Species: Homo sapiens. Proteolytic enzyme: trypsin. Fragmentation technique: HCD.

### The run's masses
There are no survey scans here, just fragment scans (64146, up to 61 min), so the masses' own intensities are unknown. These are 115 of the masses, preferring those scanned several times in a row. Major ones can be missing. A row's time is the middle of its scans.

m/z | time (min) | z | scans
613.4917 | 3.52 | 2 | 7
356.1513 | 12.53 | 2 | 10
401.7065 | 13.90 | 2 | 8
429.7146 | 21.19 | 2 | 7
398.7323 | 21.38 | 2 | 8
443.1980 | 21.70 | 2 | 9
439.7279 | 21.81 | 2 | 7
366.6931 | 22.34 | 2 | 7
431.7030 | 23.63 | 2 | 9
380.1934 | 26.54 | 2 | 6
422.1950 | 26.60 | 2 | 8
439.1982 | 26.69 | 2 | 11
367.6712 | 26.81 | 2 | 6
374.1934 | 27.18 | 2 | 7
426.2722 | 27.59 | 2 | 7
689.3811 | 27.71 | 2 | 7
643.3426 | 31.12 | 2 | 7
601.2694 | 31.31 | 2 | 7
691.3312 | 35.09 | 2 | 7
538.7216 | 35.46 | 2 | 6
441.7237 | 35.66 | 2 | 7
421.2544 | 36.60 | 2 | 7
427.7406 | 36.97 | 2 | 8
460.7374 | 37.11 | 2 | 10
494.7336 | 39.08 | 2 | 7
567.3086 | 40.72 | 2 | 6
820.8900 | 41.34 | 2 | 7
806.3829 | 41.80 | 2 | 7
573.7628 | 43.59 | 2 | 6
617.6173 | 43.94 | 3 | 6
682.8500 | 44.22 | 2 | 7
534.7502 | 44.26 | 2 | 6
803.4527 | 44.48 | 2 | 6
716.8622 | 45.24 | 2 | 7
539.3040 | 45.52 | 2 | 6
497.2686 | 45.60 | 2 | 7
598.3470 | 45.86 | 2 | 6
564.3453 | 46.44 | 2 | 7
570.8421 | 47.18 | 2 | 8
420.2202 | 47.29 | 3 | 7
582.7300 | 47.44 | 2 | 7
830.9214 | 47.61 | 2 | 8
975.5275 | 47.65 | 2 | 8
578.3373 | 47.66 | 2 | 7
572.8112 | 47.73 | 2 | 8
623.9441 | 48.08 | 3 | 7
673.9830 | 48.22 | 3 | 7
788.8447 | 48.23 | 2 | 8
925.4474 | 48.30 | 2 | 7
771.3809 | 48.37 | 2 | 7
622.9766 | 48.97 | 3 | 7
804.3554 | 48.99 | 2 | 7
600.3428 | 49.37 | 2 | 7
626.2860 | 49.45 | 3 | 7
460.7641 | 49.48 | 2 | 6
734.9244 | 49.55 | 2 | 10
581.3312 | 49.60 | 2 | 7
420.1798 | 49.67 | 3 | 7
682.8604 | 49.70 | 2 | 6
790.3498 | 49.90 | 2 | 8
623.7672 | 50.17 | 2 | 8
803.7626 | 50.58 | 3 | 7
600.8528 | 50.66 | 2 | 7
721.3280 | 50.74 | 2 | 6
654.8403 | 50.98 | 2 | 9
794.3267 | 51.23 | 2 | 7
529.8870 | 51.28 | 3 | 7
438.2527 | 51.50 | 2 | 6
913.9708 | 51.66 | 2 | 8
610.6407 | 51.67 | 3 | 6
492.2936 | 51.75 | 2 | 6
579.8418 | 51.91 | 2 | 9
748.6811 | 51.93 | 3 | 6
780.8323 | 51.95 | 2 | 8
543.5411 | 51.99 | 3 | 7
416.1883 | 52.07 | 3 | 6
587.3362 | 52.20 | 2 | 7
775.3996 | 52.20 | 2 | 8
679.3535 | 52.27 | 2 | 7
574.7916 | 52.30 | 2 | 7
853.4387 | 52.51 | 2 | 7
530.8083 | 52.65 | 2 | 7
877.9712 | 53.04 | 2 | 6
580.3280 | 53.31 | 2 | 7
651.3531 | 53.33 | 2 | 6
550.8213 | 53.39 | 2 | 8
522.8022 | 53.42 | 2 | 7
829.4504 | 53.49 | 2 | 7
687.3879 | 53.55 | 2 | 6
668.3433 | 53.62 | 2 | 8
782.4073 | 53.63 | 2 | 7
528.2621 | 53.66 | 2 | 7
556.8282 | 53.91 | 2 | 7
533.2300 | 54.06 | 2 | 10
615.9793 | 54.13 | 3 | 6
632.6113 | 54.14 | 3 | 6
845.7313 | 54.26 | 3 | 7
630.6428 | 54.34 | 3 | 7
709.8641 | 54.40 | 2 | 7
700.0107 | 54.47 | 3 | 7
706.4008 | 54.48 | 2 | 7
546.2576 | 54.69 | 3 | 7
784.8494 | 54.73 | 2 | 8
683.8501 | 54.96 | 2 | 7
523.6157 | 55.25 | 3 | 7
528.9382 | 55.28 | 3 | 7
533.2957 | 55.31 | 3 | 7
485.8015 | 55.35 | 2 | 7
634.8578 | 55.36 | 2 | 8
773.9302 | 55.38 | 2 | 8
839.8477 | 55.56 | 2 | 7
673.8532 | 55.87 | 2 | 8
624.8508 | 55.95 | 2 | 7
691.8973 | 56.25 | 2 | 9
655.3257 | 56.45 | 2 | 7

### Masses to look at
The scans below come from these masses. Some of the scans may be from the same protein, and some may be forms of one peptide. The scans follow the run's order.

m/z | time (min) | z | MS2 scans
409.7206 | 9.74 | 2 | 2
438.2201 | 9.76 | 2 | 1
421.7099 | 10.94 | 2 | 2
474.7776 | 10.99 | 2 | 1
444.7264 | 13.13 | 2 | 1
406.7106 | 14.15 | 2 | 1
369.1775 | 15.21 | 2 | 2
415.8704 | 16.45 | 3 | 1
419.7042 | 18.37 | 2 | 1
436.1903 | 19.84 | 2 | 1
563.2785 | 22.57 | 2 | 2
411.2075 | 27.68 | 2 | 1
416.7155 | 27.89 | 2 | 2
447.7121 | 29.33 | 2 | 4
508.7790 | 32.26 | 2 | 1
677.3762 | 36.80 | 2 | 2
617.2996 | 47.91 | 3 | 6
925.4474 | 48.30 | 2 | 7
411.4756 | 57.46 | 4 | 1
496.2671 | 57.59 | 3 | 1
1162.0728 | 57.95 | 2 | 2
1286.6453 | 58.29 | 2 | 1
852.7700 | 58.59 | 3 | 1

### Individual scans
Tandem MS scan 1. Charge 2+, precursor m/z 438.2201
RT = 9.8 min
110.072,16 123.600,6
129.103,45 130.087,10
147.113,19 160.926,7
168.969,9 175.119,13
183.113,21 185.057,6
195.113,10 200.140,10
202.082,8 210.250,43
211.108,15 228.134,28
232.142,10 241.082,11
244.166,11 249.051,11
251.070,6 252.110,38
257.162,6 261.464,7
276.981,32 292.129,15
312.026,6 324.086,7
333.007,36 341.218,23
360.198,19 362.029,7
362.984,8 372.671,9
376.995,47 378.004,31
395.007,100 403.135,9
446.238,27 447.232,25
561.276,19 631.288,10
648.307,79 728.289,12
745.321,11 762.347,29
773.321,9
Ions assigned: 175.119 = y1 | 200.140 = a2 | 211.108 = b2-NH3 | 228.134 = b2 | 232.142 = y2 | 360.198 = y4 | 372.671 = y8-H2O^2+ | 447.232 = y5 | 561.276 = y6 | 631.288 = y7-NH3 | 648.307 = y7 | 745.321 = y8-NH3 | 762.347 = y8
Candidates, best first: {"LNSNSGAGR": "confident, 99%"}
Protein: E3 ubiquitin-protein ligase UBR5 (UBR5, O95071)

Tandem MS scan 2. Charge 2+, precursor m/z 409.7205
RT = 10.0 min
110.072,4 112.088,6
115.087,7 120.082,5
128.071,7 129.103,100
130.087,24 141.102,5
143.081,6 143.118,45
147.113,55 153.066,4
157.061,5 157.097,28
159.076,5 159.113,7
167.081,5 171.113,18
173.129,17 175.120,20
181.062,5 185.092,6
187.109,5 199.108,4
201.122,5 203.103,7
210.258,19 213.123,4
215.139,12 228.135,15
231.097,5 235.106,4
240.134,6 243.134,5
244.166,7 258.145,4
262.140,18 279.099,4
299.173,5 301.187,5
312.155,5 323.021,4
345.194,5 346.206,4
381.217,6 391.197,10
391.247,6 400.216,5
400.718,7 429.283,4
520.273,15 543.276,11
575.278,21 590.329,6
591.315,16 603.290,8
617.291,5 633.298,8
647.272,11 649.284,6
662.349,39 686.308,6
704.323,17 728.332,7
Ions assigned: 115.087 = int AA-CO | 129.103 = a2 | 130.087 = y1-NH3 | 143.081 = int AA | 143.118 = int VA-CO | 147.113 = y1 | 157.097 = b2 | 159.076 = int AS | 171.113 = int VA | 228.135 = b3 | 258.145 = y2-NH3 | 299.173 = b4 | 346.206 = y3 | 381.217 = y8^2+ | 400.718 = precursor-H2O^2+ | 520.273 = y5 | 591.315 = y6 | 662.349 = y7
Candidates, best first: {"GVAASSAQK": "probable, 90%"}
Protein: ATP-dependent RNA helicase DDX55 (DDX55, Q8NHQ9)

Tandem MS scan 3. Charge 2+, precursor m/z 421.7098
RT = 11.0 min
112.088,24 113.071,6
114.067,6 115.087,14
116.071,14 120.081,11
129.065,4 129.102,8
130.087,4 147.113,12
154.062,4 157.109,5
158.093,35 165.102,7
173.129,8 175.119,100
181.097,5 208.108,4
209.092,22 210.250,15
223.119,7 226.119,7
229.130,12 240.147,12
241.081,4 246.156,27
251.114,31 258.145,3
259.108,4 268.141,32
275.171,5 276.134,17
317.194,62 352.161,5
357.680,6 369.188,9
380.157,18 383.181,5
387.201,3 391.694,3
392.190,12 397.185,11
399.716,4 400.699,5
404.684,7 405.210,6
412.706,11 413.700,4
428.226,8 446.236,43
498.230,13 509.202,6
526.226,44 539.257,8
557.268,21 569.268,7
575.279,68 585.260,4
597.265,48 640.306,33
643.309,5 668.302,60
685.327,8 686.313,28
Ions assigned: 112.088 = imm. R-NH3 | 157.109 = y1-H2O | 158.093 = y1-NH3 | 175.119 = y1 | 229.130 = y2-NH3 | 240.147 = a2 | 246.156 = y2 | 251.114 = b2-NH3 | 268.141 = b2 | 317.194 = y3 | 357.680 = y6-NH3^2+ | 369.188 = a3 | 380.157 = b3-NH3 | 397.185 = b3 | 412.706 = precursor-H2O^2+ | 428.226 = y4-H2O | 446.236 = y4 | 498.230 = a4 | 509.202 = b4-NH3 | 526.226 = b4 | 557.268 = y5-H2O | 569.268 = a5 | 575.279 = y5 | 597.265 = b5 | 640.306 = a6 | 668.302 = b6
Candidates, best first: {"[Gln->pyro-Glu]-QREEAAR": "confident, 99%"}
Protein: 28 kDa heat- and acid-stable phosphoprotein (PDAP1, Q13442)

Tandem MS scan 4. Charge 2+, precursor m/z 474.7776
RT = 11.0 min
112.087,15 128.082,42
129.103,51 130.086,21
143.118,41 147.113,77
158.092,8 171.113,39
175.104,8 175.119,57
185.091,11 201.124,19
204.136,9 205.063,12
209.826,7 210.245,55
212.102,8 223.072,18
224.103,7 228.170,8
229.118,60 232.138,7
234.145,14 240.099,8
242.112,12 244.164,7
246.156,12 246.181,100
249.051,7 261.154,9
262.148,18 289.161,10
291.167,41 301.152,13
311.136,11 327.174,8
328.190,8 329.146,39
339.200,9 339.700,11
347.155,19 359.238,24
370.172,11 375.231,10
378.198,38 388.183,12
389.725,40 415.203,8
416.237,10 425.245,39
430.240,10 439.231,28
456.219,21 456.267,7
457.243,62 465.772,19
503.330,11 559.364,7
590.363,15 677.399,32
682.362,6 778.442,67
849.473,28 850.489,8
Ions assigned: 112.087 = imm. R-NH3 | 143.118 = a2 | 158.092 = y1-NH3 | 171.113 = b2 | 175.119 = y1 | 244.164 = a3 | 328.190 = b7-H2O^2+ | 339.200 = y6^2+ | 347.155 = int ATSS | 375.231 = y3 | 389.725 = y7^2+ | 416.237 = y8-H2O^2+ | 425.245 = y8^2+ | 465.772 = precursor-H2O^2+ | 503.330 = y4 | 590.363 = y5 | 677.399 = y6 | 778.442 = y7 | 849.473 = y8
Candidates, best first: {"VATSSKVTR": "confident, 99%"}
Protein: Coiled-coil domain-containing protein 124 (CCDC124, Q96CT7)

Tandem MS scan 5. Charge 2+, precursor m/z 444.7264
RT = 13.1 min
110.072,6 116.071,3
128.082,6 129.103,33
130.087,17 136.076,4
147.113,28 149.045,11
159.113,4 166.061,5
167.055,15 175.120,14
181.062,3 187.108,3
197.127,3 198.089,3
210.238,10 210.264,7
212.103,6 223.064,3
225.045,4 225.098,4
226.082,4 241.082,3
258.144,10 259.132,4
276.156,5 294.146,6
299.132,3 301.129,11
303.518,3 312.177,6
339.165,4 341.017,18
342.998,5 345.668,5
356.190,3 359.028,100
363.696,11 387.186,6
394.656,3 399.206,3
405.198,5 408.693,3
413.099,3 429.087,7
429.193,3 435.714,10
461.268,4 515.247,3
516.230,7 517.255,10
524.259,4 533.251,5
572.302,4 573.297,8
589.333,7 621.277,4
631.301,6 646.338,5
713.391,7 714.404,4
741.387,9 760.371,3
Ions assigned: 129.103 = y1-H2O | 130.087 = y1-NH3 | 147.113 = y1 | 225.098 = b2-H2O | 226.082 = b2-NH3 | 258.144 = y2-H2O | 259.132 = y2-NH3 | 276.156 = y2 | 339.165 = b3-NH3 | 356.190 = b3 | 387.186 = y3-H2O | 405.198 = y3 | 435.714 = precursor-H2O^2+ | 515.247 = y4-H2O | 516.230 = y4-NH3 | 533.251 = y4 | 646.338 = y5 | 760.371 = y6
Candidates, best first: {"QNLQEEK": "confident, 99%"}
Protein: FAS-associated factor 2 (FAF2, Q96CS3)

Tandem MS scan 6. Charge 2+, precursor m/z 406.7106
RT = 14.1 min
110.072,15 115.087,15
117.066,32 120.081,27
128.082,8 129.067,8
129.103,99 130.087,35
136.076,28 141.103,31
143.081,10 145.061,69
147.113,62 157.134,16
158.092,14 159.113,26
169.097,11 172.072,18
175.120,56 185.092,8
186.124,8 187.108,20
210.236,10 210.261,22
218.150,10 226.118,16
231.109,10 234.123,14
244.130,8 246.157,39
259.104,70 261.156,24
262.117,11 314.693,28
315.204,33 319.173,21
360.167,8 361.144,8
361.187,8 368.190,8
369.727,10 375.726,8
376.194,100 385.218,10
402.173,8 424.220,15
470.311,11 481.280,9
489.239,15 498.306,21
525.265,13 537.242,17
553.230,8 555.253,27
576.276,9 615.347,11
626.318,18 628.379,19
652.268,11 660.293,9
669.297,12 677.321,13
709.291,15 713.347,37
Ions assigned: 129.103 = y1-H2O | 130.087 = y1-NH3 | 136.076 = imm. Y | 147.113 = y1 | 159.113 = a2 | 169.097 = b2-H2O | 187.108 = b2 | 244.130 = y2-NH3 | 261.156 = y2 | 424.220 = y3 | 525.265 = y4 | 626.318 = y5 | 713.347 = y6
Candidates, best first: {"VSTTYNK": "confident, 99%"}
Protein: Zinc finger CCHC domain-containing protein 9 (ZCCHC9, Q8N567)

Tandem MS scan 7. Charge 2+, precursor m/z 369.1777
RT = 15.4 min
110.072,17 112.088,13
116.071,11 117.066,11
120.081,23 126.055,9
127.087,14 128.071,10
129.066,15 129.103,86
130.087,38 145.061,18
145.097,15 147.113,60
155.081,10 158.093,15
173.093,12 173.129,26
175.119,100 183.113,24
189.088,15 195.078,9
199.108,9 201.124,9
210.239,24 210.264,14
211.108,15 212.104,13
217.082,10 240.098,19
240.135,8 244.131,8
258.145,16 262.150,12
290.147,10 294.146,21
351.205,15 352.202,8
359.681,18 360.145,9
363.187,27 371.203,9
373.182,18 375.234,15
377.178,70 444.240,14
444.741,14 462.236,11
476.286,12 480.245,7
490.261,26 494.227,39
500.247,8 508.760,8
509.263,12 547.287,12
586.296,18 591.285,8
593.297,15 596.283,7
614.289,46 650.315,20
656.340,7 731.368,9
Ions assigned: 117.066 = a2 | 129.103 = y1-H2O | 130.087 = y1-NH3 | 145.061 = b2 | 147.113 = y1 | 244.131 = b3 | 258.145 = y2-H2O | 363.187 = y3 | 494.227 = y4 | 593.297 = y5 | 650.315 = y6
Candidates, best first: {"SGVMSEK": "confident, 99%"}
Protein: H/ACA ribonucleoprotein complex subunit DKC1 (DKC1, O60832)

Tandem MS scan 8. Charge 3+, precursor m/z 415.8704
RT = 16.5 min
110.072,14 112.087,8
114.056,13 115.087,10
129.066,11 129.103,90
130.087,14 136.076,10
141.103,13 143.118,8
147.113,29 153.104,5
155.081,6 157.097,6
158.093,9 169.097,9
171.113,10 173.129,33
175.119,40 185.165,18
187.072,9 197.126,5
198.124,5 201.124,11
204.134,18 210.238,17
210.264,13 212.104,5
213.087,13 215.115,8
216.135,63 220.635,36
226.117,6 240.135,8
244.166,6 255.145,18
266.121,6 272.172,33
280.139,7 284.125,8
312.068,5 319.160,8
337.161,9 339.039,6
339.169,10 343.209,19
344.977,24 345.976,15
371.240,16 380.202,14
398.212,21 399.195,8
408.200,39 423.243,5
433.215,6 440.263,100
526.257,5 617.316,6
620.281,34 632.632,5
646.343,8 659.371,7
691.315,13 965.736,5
Ions assigned: 110.072 = imm. H | 112.087 = imm. R-NH3 | 115.087 = a2 | 158.093 = y1-NH3 | 175.119 = y1 | 220.635 = y4^2+ | 226.117 = int GAP | 255.145 = y2-NH3 | 272.172 = y2 | 280.139 = b3 | 284.125 = int APD | 337.161 = b4 | 343.209 = y3 | 380.202 = a5 | 408.200 = b5 | 440.263 = y4 | 620.281 = b7 | 691.315 = b8
Candidates, best first: {"AAHGAPDADPAPR": "confident, 99%"}
Protein: Insulin-induced gene 1 protein (INSIG1, O15503)

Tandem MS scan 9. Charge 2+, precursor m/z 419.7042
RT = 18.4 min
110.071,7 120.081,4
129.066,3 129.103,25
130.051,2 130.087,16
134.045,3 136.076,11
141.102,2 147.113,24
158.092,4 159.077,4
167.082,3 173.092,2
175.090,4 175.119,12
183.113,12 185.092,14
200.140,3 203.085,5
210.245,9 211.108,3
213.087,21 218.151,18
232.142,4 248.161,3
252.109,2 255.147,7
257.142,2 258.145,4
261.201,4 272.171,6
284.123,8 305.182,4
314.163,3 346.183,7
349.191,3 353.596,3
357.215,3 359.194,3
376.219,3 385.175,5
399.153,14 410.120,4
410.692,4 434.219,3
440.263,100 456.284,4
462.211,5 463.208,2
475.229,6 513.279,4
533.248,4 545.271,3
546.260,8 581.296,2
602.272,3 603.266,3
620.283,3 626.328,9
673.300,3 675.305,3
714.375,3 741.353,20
Compared with scan 8, this peptide measures about 407.20 Da lighter. Shared peaks include that scan's y1, y2 and y4. Moved by the same mass: scan 8's b7 to 213.087 (b2 here), b8 to 284.123 (b3 here).
Ions assigned: 158.092 = y1-NH3 | 175.119 = y1 | 185.092 = a2 | 213.087 = b2 | 255.147 = y2-NH3 | 272.171 = y2 | 284.123 = b3 | 399.153 = b4 | 440.263 = y4 | 626.328 = y6 | 741.353 = y7
Candidates, best first: {"PDADPAPR": "probable, 90%"}
Protein: Insulin-induced gene 1 protein (INSIG1, O15503)

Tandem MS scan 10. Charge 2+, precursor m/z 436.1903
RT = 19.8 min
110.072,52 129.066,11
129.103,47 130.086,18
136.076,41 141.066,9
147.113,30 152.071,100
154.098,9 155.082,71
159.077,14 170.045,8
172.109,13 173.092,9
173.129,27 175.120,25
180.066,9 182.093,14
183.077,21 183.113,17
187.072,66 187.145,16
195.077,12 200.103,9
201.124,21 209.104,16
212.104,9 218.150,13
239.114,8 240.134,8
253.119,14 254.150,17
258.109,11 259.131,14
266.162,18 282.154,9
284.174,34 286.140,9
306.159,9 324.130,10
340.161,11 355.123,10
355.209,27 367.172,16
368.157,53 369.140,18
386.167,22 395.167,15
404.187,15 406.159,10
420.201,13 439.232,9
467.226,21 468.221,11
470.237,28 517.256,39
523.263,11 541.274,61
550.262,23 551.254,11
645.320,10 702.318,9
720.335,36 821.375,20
Ions assigned: 175.120 = y1 | 259.131 = y4^2+ | 306.159 = y2 | 355.123 = b3 | 420.201 = y3 | 517.256 = y4
Candidates, best first: {"[Gln->pyro-Glu]-QENPNMR": "probable, 90%"}
Protein: Coiled-coil domain-containing protein 124 (CCDC124, Q96CT7)

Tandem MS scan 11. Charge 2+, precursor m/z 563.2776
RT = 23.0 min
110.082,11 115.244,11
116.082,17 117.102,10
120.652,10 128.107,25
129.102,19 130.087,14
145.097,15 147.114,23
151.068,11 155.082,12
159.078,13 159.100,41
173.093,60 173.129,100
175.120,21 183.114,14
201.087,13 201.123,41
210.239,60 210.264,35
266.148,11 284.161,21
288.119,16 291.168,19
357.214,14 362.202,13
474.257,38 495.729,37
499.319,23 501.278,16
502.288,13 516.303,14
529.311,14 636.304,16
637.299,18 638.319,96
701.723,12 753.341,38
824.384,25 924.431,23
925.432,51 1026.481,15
Ions assigned: 129.102 = y1-H2O | 130.087 = y1-NH3 | 145.097 = int TA-CO | 147.114 = y1 | 155.082 = int TA-H2O | 159.078 = int AS | 173.093 = int TA | 173.129 = a2 | 183.114 = b2-H2O | 201.123 = b2 | 284.161 = b3-H2O | 288.119 = int TAD | 291.168 = y3 | 362.202 = y4 | 638.319 = y6 | 753.341 = y7 | 824.384 = y8 | 925.432 = y9 | 1026.481 = y10
Candidates, best first: {"VTTADP[Oxidation]YASGK": "likely, 75%"}
Protein: Large ribosomal subunit protein bL19m (MRPL19, P49406), if the peptide is right

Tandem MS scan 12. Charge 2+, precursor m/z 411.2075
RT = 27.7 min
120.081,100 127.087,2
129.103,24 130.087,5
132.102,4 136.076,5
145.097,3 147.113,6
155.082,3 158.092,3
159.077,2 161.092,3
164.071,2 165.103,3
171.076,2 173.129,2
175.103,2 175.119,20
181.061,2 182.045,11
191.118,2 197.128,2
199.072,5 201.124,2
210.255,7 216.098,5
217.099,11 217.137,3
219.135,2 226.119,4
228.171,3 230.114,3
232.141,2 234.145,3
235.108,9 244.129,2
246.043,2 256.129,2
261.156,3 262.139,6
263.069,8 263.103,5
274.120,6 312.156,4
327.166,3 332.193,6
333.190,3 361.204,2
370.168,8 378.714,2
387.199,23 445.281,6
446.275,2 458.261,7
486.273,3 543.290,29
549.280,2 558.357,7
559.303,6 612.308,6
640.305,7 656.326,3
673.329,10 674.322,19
Ions assigned: 120.081 = imm. F | 129.103 = y1-H2O | 130.087 = y1-NH3 | 147.113 = y1 | 235.108 = a2 | 244.129 = y2-H2O | 262.139 = y2 | 263.103 = b2 | 312.156 = int PVD | 361.204 = y3 | 458.261 = y4 | 559.303 = y5 | 656.326 = y6-H2O | 674.322 = y6
Candidates, best first: {"FDTPVDK": "confident, 99%"}
Protein: Transcription initiation factor IIB (GTF2B, Q00403)

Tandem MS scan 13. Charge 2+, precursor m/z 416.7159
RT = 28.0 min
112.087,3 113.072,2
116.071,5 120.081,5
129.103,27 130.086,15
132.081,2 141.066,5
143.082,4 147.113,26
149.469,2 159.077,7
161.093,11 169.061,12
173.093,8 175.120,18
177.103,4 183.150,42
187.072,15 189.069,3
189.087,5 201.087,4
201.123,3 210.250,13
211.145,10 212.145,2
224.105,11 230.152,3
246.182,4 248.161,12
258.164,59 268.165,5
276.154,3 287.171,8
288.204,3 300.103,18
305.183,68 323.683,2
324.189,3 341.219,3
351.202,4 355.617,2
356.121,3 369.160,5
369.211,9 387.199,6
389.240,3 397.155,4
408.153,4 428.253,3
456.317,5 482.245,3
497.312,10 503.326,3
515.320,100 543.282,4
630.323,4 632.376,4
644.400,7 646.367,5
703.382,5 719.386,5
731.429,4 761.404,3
Ions assigned: nothing assigned
Candidates, best first: no confident match

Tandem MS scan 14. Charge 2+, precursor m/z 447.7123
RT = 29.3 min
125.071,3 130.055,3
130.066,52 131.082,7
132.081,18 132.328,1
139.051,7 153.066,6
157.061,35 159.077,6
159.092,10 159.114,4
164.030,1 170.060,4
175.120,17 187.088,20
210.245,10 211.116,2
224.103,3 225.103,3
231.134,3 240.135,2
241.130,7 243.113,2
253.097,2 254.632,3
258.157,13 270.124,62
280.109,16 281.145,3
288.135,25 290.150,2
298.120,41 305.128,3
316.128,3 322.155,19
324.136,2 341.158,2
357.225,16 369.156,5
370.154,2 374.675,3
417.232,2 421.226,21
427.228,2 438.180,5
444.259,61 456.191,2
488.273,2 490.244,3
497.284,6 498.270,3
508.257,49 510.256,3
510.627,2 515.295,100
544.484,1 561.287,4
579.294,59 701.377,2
Ions assigned: 159.092 = imm. W | 175.120 = y1 | 254.632 = y4^2+ | 258.157 = y2-CH4SO | 281.145 = y5-H2O^2+ | 288.135 = a2 | 290.150 = y5^2+ | 298.120 = b2-H2O | 305.128 = y2-NH3 | 316.128 = b2 | 322.155 = y2 | 357.225 = y3-CH4SO | 369.156 = b3-H2O | 374.675 = y6-NH3^2+ | 421.226 = y3 | 444.259 = y4-CH4SO | 456.191 = b4-H2O | 490.244 = y4-H2O | 508.257 = y4 | 515.295 = y5-CH4SO | 561.287 = y5-H2O | 579.294 = y5 | 701.377 = y6-CH4SO
Candidates, best first: {"EWASVM[Oxidation]R": "confident, 99%"}
Protein: Insulin-induced gene 1 protein (INSIG1, O15503)

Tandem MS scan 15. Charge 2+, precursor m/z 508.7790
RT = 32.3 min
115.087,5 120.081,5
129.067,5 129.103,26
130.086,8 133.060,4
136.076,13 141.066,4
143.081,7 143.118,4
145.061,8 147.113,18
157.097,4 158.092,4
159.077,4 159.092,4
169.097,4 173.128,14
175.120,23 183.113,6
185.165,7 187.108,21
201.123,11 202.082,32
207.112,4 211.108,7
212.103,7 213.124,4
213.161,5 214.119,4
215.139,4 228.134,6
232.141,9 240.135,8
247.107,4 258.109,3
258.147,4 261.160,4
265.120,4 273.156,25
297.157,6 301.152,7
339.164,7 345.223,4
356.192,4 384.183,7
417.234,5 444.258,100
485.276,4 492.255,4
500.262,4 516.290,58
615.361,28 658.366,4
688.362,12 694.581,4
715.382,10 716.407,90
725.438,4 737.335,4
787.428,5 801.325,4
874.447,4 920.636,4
Ions assigned: 145.061 = b2 | 158.092 = y1-NH3 | 175.120 = y1 | 202.082 = b3 | 214.119 = int GGV | 232.141 = y2 | 240.135 = int GVT-H2O | 258.147 = int GVT | 273.156 = a4 | 301.152 = b4 | 345.223 = y3 | 500.262 = precursor-NH3^2+ | 516.290 = y5 | 615.361 = y6 | 716.407 = y7
Candidates, best first: {"SGGVTVGNIGR": "confident, 99%"}
Protein: Insulin-induced gene 1 protein (INSIG1, O15503)

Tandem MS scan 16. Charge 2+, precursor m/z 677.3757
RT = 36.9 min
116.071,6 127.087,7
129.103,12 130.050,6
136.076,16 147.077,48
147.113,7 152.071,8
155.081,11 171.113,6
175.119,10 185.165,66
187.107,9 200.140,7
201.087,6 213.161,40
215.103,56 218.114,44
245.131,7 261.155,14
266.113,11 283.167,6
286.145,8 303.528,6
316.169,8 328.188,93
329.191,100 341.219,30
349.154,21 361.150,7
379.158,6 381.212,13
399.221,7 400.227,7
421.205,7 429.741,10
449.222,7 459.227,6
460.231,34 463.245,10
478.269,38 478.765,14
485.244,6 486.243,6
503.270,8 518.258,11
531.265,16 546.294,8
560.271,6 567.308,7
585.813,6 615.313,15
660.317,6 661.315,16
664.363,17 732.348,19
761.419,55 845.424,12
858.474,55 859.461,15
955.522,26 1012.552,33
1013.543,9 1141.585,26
Ions assigned: 129.103 = y1-H2O | 147.113 = y1 | 185.165 = a2 | 213.161 = b2 | 341.219 = y3 | 381.212 = y7^2+ | 399.221 = b4 | 429.741 = y8^2+ | 478.269 = y9^2+ | 518.258 = int PPPPE | 567.308 = y5 | 615.313 = int PPPPPE | 664.363 = y6 | 761.419 = y7 | 858.474 = y8 | 955.522 = y9 | 1012.552 = y10 | 1013.543 = b10 | 1141.585 = y11
Candidates, best first: {"LVEGPPPPPEPPK": "confident, 99%"}
Protein: Large ribosomal subunit protein uL22m (MRPL22, Q9NWU5)

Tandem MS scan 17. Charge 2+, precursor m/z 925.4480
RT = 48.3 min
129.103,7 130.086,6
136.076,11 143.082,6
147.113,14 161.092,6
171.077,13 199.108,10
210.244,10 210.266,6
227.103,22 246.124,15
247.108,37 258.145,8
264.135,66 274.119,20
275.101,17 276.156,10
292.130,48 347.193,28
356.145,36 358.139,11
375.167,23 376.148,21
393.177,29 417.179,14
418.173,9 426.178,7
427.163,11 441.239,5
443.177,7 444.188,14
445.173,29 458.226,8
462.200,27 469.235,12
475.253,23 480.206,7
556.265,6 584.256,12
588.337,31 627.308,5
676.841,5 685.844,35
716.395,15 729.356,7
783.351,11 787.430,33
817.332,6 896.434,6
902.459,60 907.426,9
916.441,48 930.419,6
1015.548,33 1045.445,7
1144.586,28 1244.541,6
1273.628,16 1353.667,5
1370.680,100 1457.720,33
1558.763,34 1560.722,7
Ions assigned: 129.103 = y1-H2O | 130.086 = y1-NH3 | 136.076 = imm. Y | 147.113 = y1 | 199.108 = int PE-CO | 227.103 = int PE | 258.145 = y2-H2O | 264.135 = a2 | 274.119 = b2-H2O | 275.101 = b2-NH3 | 276.156 = y2 | 292.130 = b2 | 347.193 = y3 | 356.145 = int PEE | 375.167 = b3-H2O | 376.148 = b3-NH3 | 393.177 = b3 | 443.177 = int SPEE | 458.226 = y4-NH3 | 462.200 = b4-H2O | 475.253 = y4 | 480.206 = b4 | 584.256 = int PEEID | 588.337 = y5 | 676.841 = y12-H2O^2+ | 685.844 = y12^2+ | 716.395 = y6 | 729.356 = y13^2+ | 787.430 = y7 | 817.332 = b7-H2O | 902.459 = y8 | 916.441 = precursor-H2O^2+ | 930.419 = b8-H2O | 1015.548 = y9 | 1045.445 = b9-H2O | 1144.586 = y10 | 1244.541 = b11-H2O | 1273.628 = y11 | 1370.680 = y12 | 1457.720 = y13 | 1558.763 = y14
Candidates, best first: {"QYTSPEEIDAQLQAEK": "confident, 99%"}
Protein: 28 kDa heat- and acid-stable phosphoprotein (PDAP1, Q13442)

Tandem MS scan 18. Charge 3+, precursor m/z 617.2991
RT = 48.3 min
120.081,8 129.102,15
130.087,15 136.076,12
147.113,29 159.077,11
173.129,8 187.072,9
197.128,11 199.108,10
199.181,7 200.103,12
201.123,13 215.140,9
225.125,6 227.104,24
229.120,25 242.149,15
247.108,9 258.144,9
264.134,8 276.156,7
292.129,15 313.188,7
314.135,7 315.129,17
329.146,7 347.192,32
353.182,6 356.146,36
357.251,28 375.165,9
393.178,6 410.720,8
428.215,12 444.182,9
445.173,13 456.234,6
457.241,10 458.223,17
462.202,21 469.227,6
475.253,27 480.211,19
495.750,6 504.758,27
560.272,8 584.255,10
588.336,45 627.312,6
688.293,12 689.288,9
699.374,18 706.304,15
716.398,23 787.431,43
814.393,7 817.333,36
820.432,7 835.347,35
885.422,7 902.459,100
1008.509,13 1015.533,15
Same neutral mass as scan 17, at another charge and at about the same time. Shared peaks include that scan's y1, y2, y3, y4, y5, y6, y7 and y8.
Ions assigned: 129.102 = y1-H2O | 130.087 = y1-NH3 | 136.076 = imm. Y | 147.113 = y1 | 159.077 = int DA-CO | 187.072 = int DA | 199.108 = int PE-CO | 200.103 = int AQ | 201.123 = int ID-CO | 227.104 = int PE | 229.120 = int ID | 242.149 = int QL | 258.144 = y2-H2O | 264.134 = a2 | 276.156 = y2 | 292.129 = b2 | 313.188 = int AQL | 314.135 = int SPE | 315.129 = int DAQ | 329.146 = int QAE | 347.192 = y3 | 356.146 = int PEE | 375.165 = b3-H2O | 393.178 = b3 | 428.215 = int IDAQ | 457.241 = y4-H2O | 458.223 = y4-NH3 | 462.202 = b4-H2O | 469.227 = int PEEI | 475.253 = y4 | 480.211 = b4 | 584.255 = int PEEID | 588.336 = y5 | 688.293 = b6-H2O | 699.374 = y6-NH3 | 706.304 = b6 | 716.398 = y6 | 787.431 = y7 | 817.333 = b7-H2O | 835.347 = b7 | 902.459 = y8
Candidates, best first: {"QYTSPEEIDAQLQAEK": "confident, 99%"}
Protein: 28 kDa heat- and acid-stable phosphoprotein (PDAP1, Q13442)

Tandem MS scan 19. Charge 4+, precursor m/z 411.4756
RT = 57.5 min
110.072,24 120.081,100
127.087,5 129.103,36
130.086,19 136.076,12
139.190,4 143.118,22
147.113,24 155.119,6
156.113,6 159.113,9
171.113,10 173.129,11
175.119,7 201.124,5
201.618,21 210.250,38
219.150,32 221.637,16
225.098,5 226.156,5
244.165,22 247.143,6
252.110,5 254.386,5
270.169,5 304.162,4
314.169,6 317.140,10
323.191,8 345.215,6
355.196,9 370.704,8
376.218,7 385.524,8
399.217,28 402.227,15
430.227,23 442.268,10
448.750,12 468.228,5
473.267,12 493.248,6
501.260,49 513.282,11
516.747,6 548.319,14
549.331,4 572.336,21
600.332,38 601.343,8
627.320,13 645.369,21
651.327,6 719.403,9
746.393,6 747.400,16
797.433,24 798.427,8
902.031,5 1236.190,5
Ions assigned: 110.072 = imm. H | 120.081 = imm. F | 129.103 = y1-H2O | 130.086 = y1-NH3 | 143.118 = int AV-CO | 147.113 = y1 | 171.113 = int AV | 201.124 = y2-NH3 | 219.150 = int VF-CO | 247.143 = int VF | 252.110 = int NH | 314.169 = y6^2+ | 317.140 = b2 | 370.704 = y7^2+ | 376.218 = y4 | 399.217 = y8^2+ | 402.227 = a3 | 430.227 = b3 | 448.750 = y9^2+ | 473.267 = a4 | 501.260 = b4 | 513.282 = y5 | 572.336 = a5 | 600.332 = b5 | 627.320 = y6 | 719.403 = a6 | 747.400 = b6 | 797.433 = y8
Candidates, best first: {"RC[Carbamidomethyl]IAVFVGINHASAK": "confident, 99%"}
Protein: Insulin-induced gene 1 protein (INSIG1, O15503)

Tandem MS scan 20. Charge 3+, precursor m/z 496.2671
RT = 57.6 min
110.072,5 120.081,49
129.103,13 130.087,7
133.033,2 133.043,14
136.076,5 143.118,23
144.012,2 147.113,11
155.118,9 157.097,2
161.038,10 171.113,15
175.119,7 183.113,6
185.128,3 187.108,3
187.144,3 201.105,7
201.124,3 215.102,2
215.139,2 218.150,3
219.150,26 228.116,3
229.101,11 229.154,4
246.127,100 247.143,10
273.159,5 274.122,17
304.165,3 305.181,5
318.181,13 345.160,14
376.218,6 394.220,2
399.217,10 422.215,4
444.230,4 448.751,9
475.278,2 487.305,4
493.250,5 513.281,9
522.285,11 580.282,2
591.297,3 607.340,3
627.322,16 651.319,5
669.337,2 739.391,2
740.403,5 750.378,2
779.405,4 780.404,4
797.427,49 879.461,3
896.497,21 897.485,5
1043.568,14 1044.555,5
Against scan 19, the neutral mass is about 156.09 Da lighter. Recurring here: that scan's y1, y4, y5, y6, y8, y8^2+ and y9^2+. Moved by the same mass: scan 19's b4 to 345.160 (b3 here), b5 to 444.230 (b4 here), b6 to 591.297 (b5 here).
Ions assigned: 110.072 = imm. H | 120.081 = imm. F | 129.103 = y1-H2O | 130.087 = y1-NH3 | 133.043 = a1 | 143.118 = int AV-CO | 147.113 = y1 | 157.097 = int VG | 171.113 = int AV | 185.128 = int IA | 201.124 = y2-NH3 | 218.150 = y2 | 219.150 = int VF-CO | 246.127 = a2 | 247.143 = int VF | 274.122 = b2 | 304.165 = int FVG | 305.181 = y3 | 318.181 = int AVF | 345.160 = b3 | 376.218 = y4 | 399.217 = y8^2+ | 422.215 = int GINH | 444.230 = b4 | 448.751 = y9^2+ | 513.281 = y5 | 522.285 = y10^2+ | 591.297 = b5 | 607.340 = y12^2+ | 627.322 = y6 | 740.403 = y7 | 780.404 = y8-NH3 | 797.427 = y8 | 896.497 = y9 | 1043.568 = y10
Candidates, best first: {"C[Carbamidomethyl]IAVFVGINHASAK": "confident, 99%"}
Protein: Insulin-induced gene 1 protein (INSIG1, O15503)

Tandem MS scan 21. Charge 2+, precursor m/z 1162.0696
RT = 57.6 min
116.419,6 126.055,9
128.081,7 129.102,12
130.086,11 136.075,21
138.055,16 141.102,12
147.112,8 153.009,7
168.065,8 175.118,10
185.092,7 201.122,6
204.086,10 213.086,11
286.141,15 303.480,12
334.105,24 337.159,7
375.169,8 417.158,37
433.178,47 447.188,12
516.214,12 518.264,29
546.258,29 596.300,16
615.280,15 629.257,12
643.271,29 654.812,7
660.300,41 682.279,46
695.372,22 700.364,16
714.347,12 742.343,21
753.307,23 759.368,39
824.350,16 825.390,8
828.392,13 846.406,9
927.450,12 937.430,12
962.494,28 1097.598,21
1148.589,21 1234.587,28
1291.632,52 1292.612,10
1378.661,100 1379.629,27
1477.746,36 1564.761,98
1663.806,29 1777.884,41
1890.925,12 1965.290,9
Ions assigned: 129.102 = a2 | 185.092 = int PS | 201.122 = int SL | 213.086 = int PD | 286.141 = b3 | 334.105 = int GEM[Oxidation] | 337.159 = int AAHG | 375.169 = int M[Oxidation]IN | 417.158 = y4 | 433.178 = b4 | 447.188 = int GEM[Oxidation]I | 518.264 = a5 | 546.258 = b5 | 596.300 = b6-CH4SO | 643.271 = b6-NH3 | 660.300 = b6 | 682.279 = y7 | 695.372 = b7-CH4SO | 742.343 = b7-NH3 | 753.307 = y8 | 759.368 = b7 | 824.350 = y9 | 828.392 = b8-H2O | 846.406 = b8 | 927.450 = b9-H2O | 937.430 = y10 | 1234.587 = y13 | 1291.632 = y14 | 1378.661 = y15 | 1477.746 = y16 | 1564.761 = y17 | 1663.806 = y18 | 1777.884 = y19 | 1890.925 = y20
Candidates, best first: {"VGEM[Oxidation]INVSVSGPSLLAAHGAPDAD": "confident, 99%"}
Protein: Insulin-induced gene 1 protein (INSIG1, O15503)

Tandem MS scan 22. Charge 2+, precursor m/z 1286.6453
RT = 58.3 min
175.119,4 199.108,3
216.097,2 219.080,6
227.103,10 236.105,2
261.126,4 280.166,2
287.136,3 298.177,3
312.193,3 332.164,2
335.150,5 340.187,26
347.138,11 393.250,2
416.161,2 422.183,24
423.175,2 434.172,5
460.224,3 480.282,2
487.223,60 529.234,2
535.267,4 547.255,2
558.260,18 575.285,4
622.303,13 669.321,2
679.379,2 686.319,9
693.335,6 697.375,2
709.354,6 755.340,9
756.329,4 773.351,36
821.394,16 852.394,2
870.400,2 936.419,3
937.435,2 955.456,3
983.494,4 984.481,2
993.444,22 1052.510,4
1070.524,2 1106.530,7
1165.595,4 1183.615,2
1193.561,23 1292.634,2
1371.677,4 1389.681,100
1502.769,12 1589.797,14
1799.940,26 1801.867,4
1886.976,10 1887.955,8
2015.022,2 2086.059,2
Ions assigned: 175.119 = y1 | 199.108 = int TP | 280.166 = int PLS-H2O | 287.136 = int QAS | 298.177 = int PLS | 312.193 = int TPL | 335.150 = y2 | 422.183 = y3 | 535.267 = y4 | 622.303 = y5 | 693.335 = y6 | 709.354 = b7-CH4SO | 755.340 = b7-H2O | 756.329 = b7-NH3 | 773.351 = b7 | 821.394 = y7 | 852.394 = b8-H2O | 870.400 = b8 | 936.419 = y8 | 983.494 = b9 | 993.444 = y9 | 1052.510 = b10-H2O | 1070.524 = b10 | 1106.530 = y10 | 1165.595 = b11-H2O | 1183.615 = b11 | 1193.561 = y11 | 1292.634 = y12 | 1371.677 = y13-H2O | 1389.681 = y13 | 1502.769 = y14 | 1589.797 = y15 | 1799.940 = y17
Candidates, best first: {"DVVM[Oxidation]T[Dehydrated]QTPLSLPVSLGDQASISC[Carbamidomethyl]R": "unlikely, 30%", "DVVM[Oxidation]TQT[Dehydrated]PLSLPVSLGDQASISC[Carbamidomethyl]R": "unlikely, 30%", "D[Dehydrated]VVM[Oxidation]TQTPLSLPVSLGDQASISC[Carbamidomethyl]R": "unlikely, 25%"}
Too few site-determining ions to place the modification firmly.

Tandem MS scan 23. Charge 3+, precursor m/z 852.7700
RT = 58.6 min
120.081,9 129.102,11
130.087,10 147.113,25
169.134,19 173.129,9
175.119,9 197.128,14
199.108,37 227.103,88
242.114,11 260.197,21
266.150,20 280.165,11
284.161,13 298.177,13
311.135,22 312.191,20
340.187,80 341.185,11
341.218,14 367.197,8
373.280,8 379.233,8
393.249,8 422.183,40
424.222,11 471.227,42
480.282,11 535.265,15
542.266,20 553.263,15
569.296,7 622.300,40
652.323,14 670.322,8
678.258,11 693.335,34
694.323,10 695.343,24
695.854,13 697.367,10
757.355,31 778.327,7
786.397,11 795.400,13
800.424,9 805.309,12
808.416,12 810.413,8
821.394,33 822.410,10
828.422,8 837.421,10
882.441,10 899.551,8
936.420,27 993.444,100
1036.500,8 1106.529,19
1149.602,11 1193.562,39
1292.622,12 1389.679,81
Ions assigned: 169.134 = int PV-CO | 175.119 = y1 | 197.128 = int PV | 199.108 = int TP | 266.150 = int PVS-H2O | 280.165 = int PLS-H2O | 284.161 = int PVS | 298.177 = int PLS | 312.191 = int TPL | 422.183 = y3 | 535.265 = y4 | 569.296 = int PVSLGD | 622.300 = y5 | 693.335 = y6 | 695.343 = y13^2+ | 757.355 = b7 | 786.397 = y15-H2O^2+ | 795.400 = y15^2+ | 821.394 = y7 | 936.420 = y8 | 993.444 = y9 | 1106.529 = y10 | 1149.602 = b11-H2O | 1193.562 = y11 | 1292.622 = y12 | 1389.679 = y13
Candidates, best first: {"D[Dehydrated]VVMTQTPLSLPVSLGDQASISC[Carbamidomethyl]R": "unlikely, 25%", "DVVMT[Dehydrated]QTPLSLPVSLGDQASISC[Carbamidomethyl]R": "unlikely, 25%", "DVVMTQT[Dehydrated]PLSLPVSLGDQASISC[Carbamidomethyl]R": "unlikely, 25%", "DVVMTQTPLS[Dehydrated]LPVSLGDQASISC[Carbamidomethyl]R": "unlikely, 10%"}
Too few site-determining ions to place the modification firmly.

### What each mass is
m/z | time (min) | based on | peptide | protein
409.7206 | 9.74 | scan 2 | GVAASSAQK | DDX55
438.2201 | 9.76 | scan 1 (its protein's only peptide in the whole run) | LNSNSGAGR | UBR5 (rests on one peptide)
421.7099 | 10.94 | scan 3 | [Gln->pyro-Glu]-QREEAAR | PDAP1
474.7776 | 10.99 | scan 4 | VATSSKVTR | CCDC124
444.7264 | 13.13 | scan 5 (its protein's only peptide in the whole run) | QNLQEEK | FAF2 (rests on one peptide)
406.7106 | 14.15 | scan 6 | VSTTYNK | ZCCHC9
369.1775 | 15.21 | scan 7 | SGVMSEK | DKC1
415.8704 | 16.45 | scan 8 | AAHGAPDADPAPR | INSIG1
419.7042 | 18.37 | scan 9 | PDADPAPR | INSIG1
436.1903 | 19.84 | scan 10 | [Gln->pyro-Glu]-QENPNMR | CCDC124
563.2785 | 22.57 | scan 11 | VTTADP[Oxidation]YASGK (uncertain) | MRPL19, if the peptide is right
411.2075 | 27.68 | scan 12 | FDTPVDK | GTF2B
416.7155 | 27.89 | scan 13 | unknown | -
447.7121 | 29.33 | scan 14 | EWASVM[Oxidation]R | INSIG1
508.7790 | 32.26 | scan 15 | SGGVTVGNIGR | INSIG1
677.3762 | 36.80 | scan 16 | LVEGPPPPPEPPK | MRPL22
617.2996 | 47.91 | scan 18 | QYTSPEEIDAQLQAEK | PDAP1
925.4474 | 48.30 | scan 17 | QYTSPEEIDAQLQAEK | PDAP1
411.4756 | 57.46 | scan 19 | RC[Carbamidomethyl]IAVFVGINHASAK | INSIG1
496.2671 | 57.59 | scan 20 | C[Carbamidomethyl]IAVFVGINHASAK | INSIG1
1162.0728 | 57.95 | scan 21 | VGEM[Oxidation]INVSVSGPSLLAAHGAPDAD | INSIG1
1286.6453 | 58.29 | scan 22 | DVVM[Oxidation]T[Dehydrated]QTPLSLPVSLGDQASISC[Carbamidomethyl]R (site uncertain) | -
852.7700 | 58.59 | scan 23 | D[Dehydrated]VVMTQTPLSLPVSLGDQASISC[Carbamidomethyl]R (site uncertain) | -

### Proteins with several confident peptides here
- Scans 3, 17 and 18: 2 peptides of 28 kDa heat- and acid-stable phosphoprotein (PDAP1, Q13442). These scans cover residues 16-31 and 149-155 of its 181 residues.
- Scans 4 and 10: 2 peptides of Coiled-coil domain-containing protein 124 (CCDC124, Q96CT7). These scans cover residues 89-97 and 186-192 of its 223 residues.
- Scans 8, 9, 14, 15, 19, 20 and 21: 7 peptides of Insulin-induced gene 1 protein (INSIG1, O15503). These scans cover residues 34-61, 160-180 and 254-264 of its 277 residues.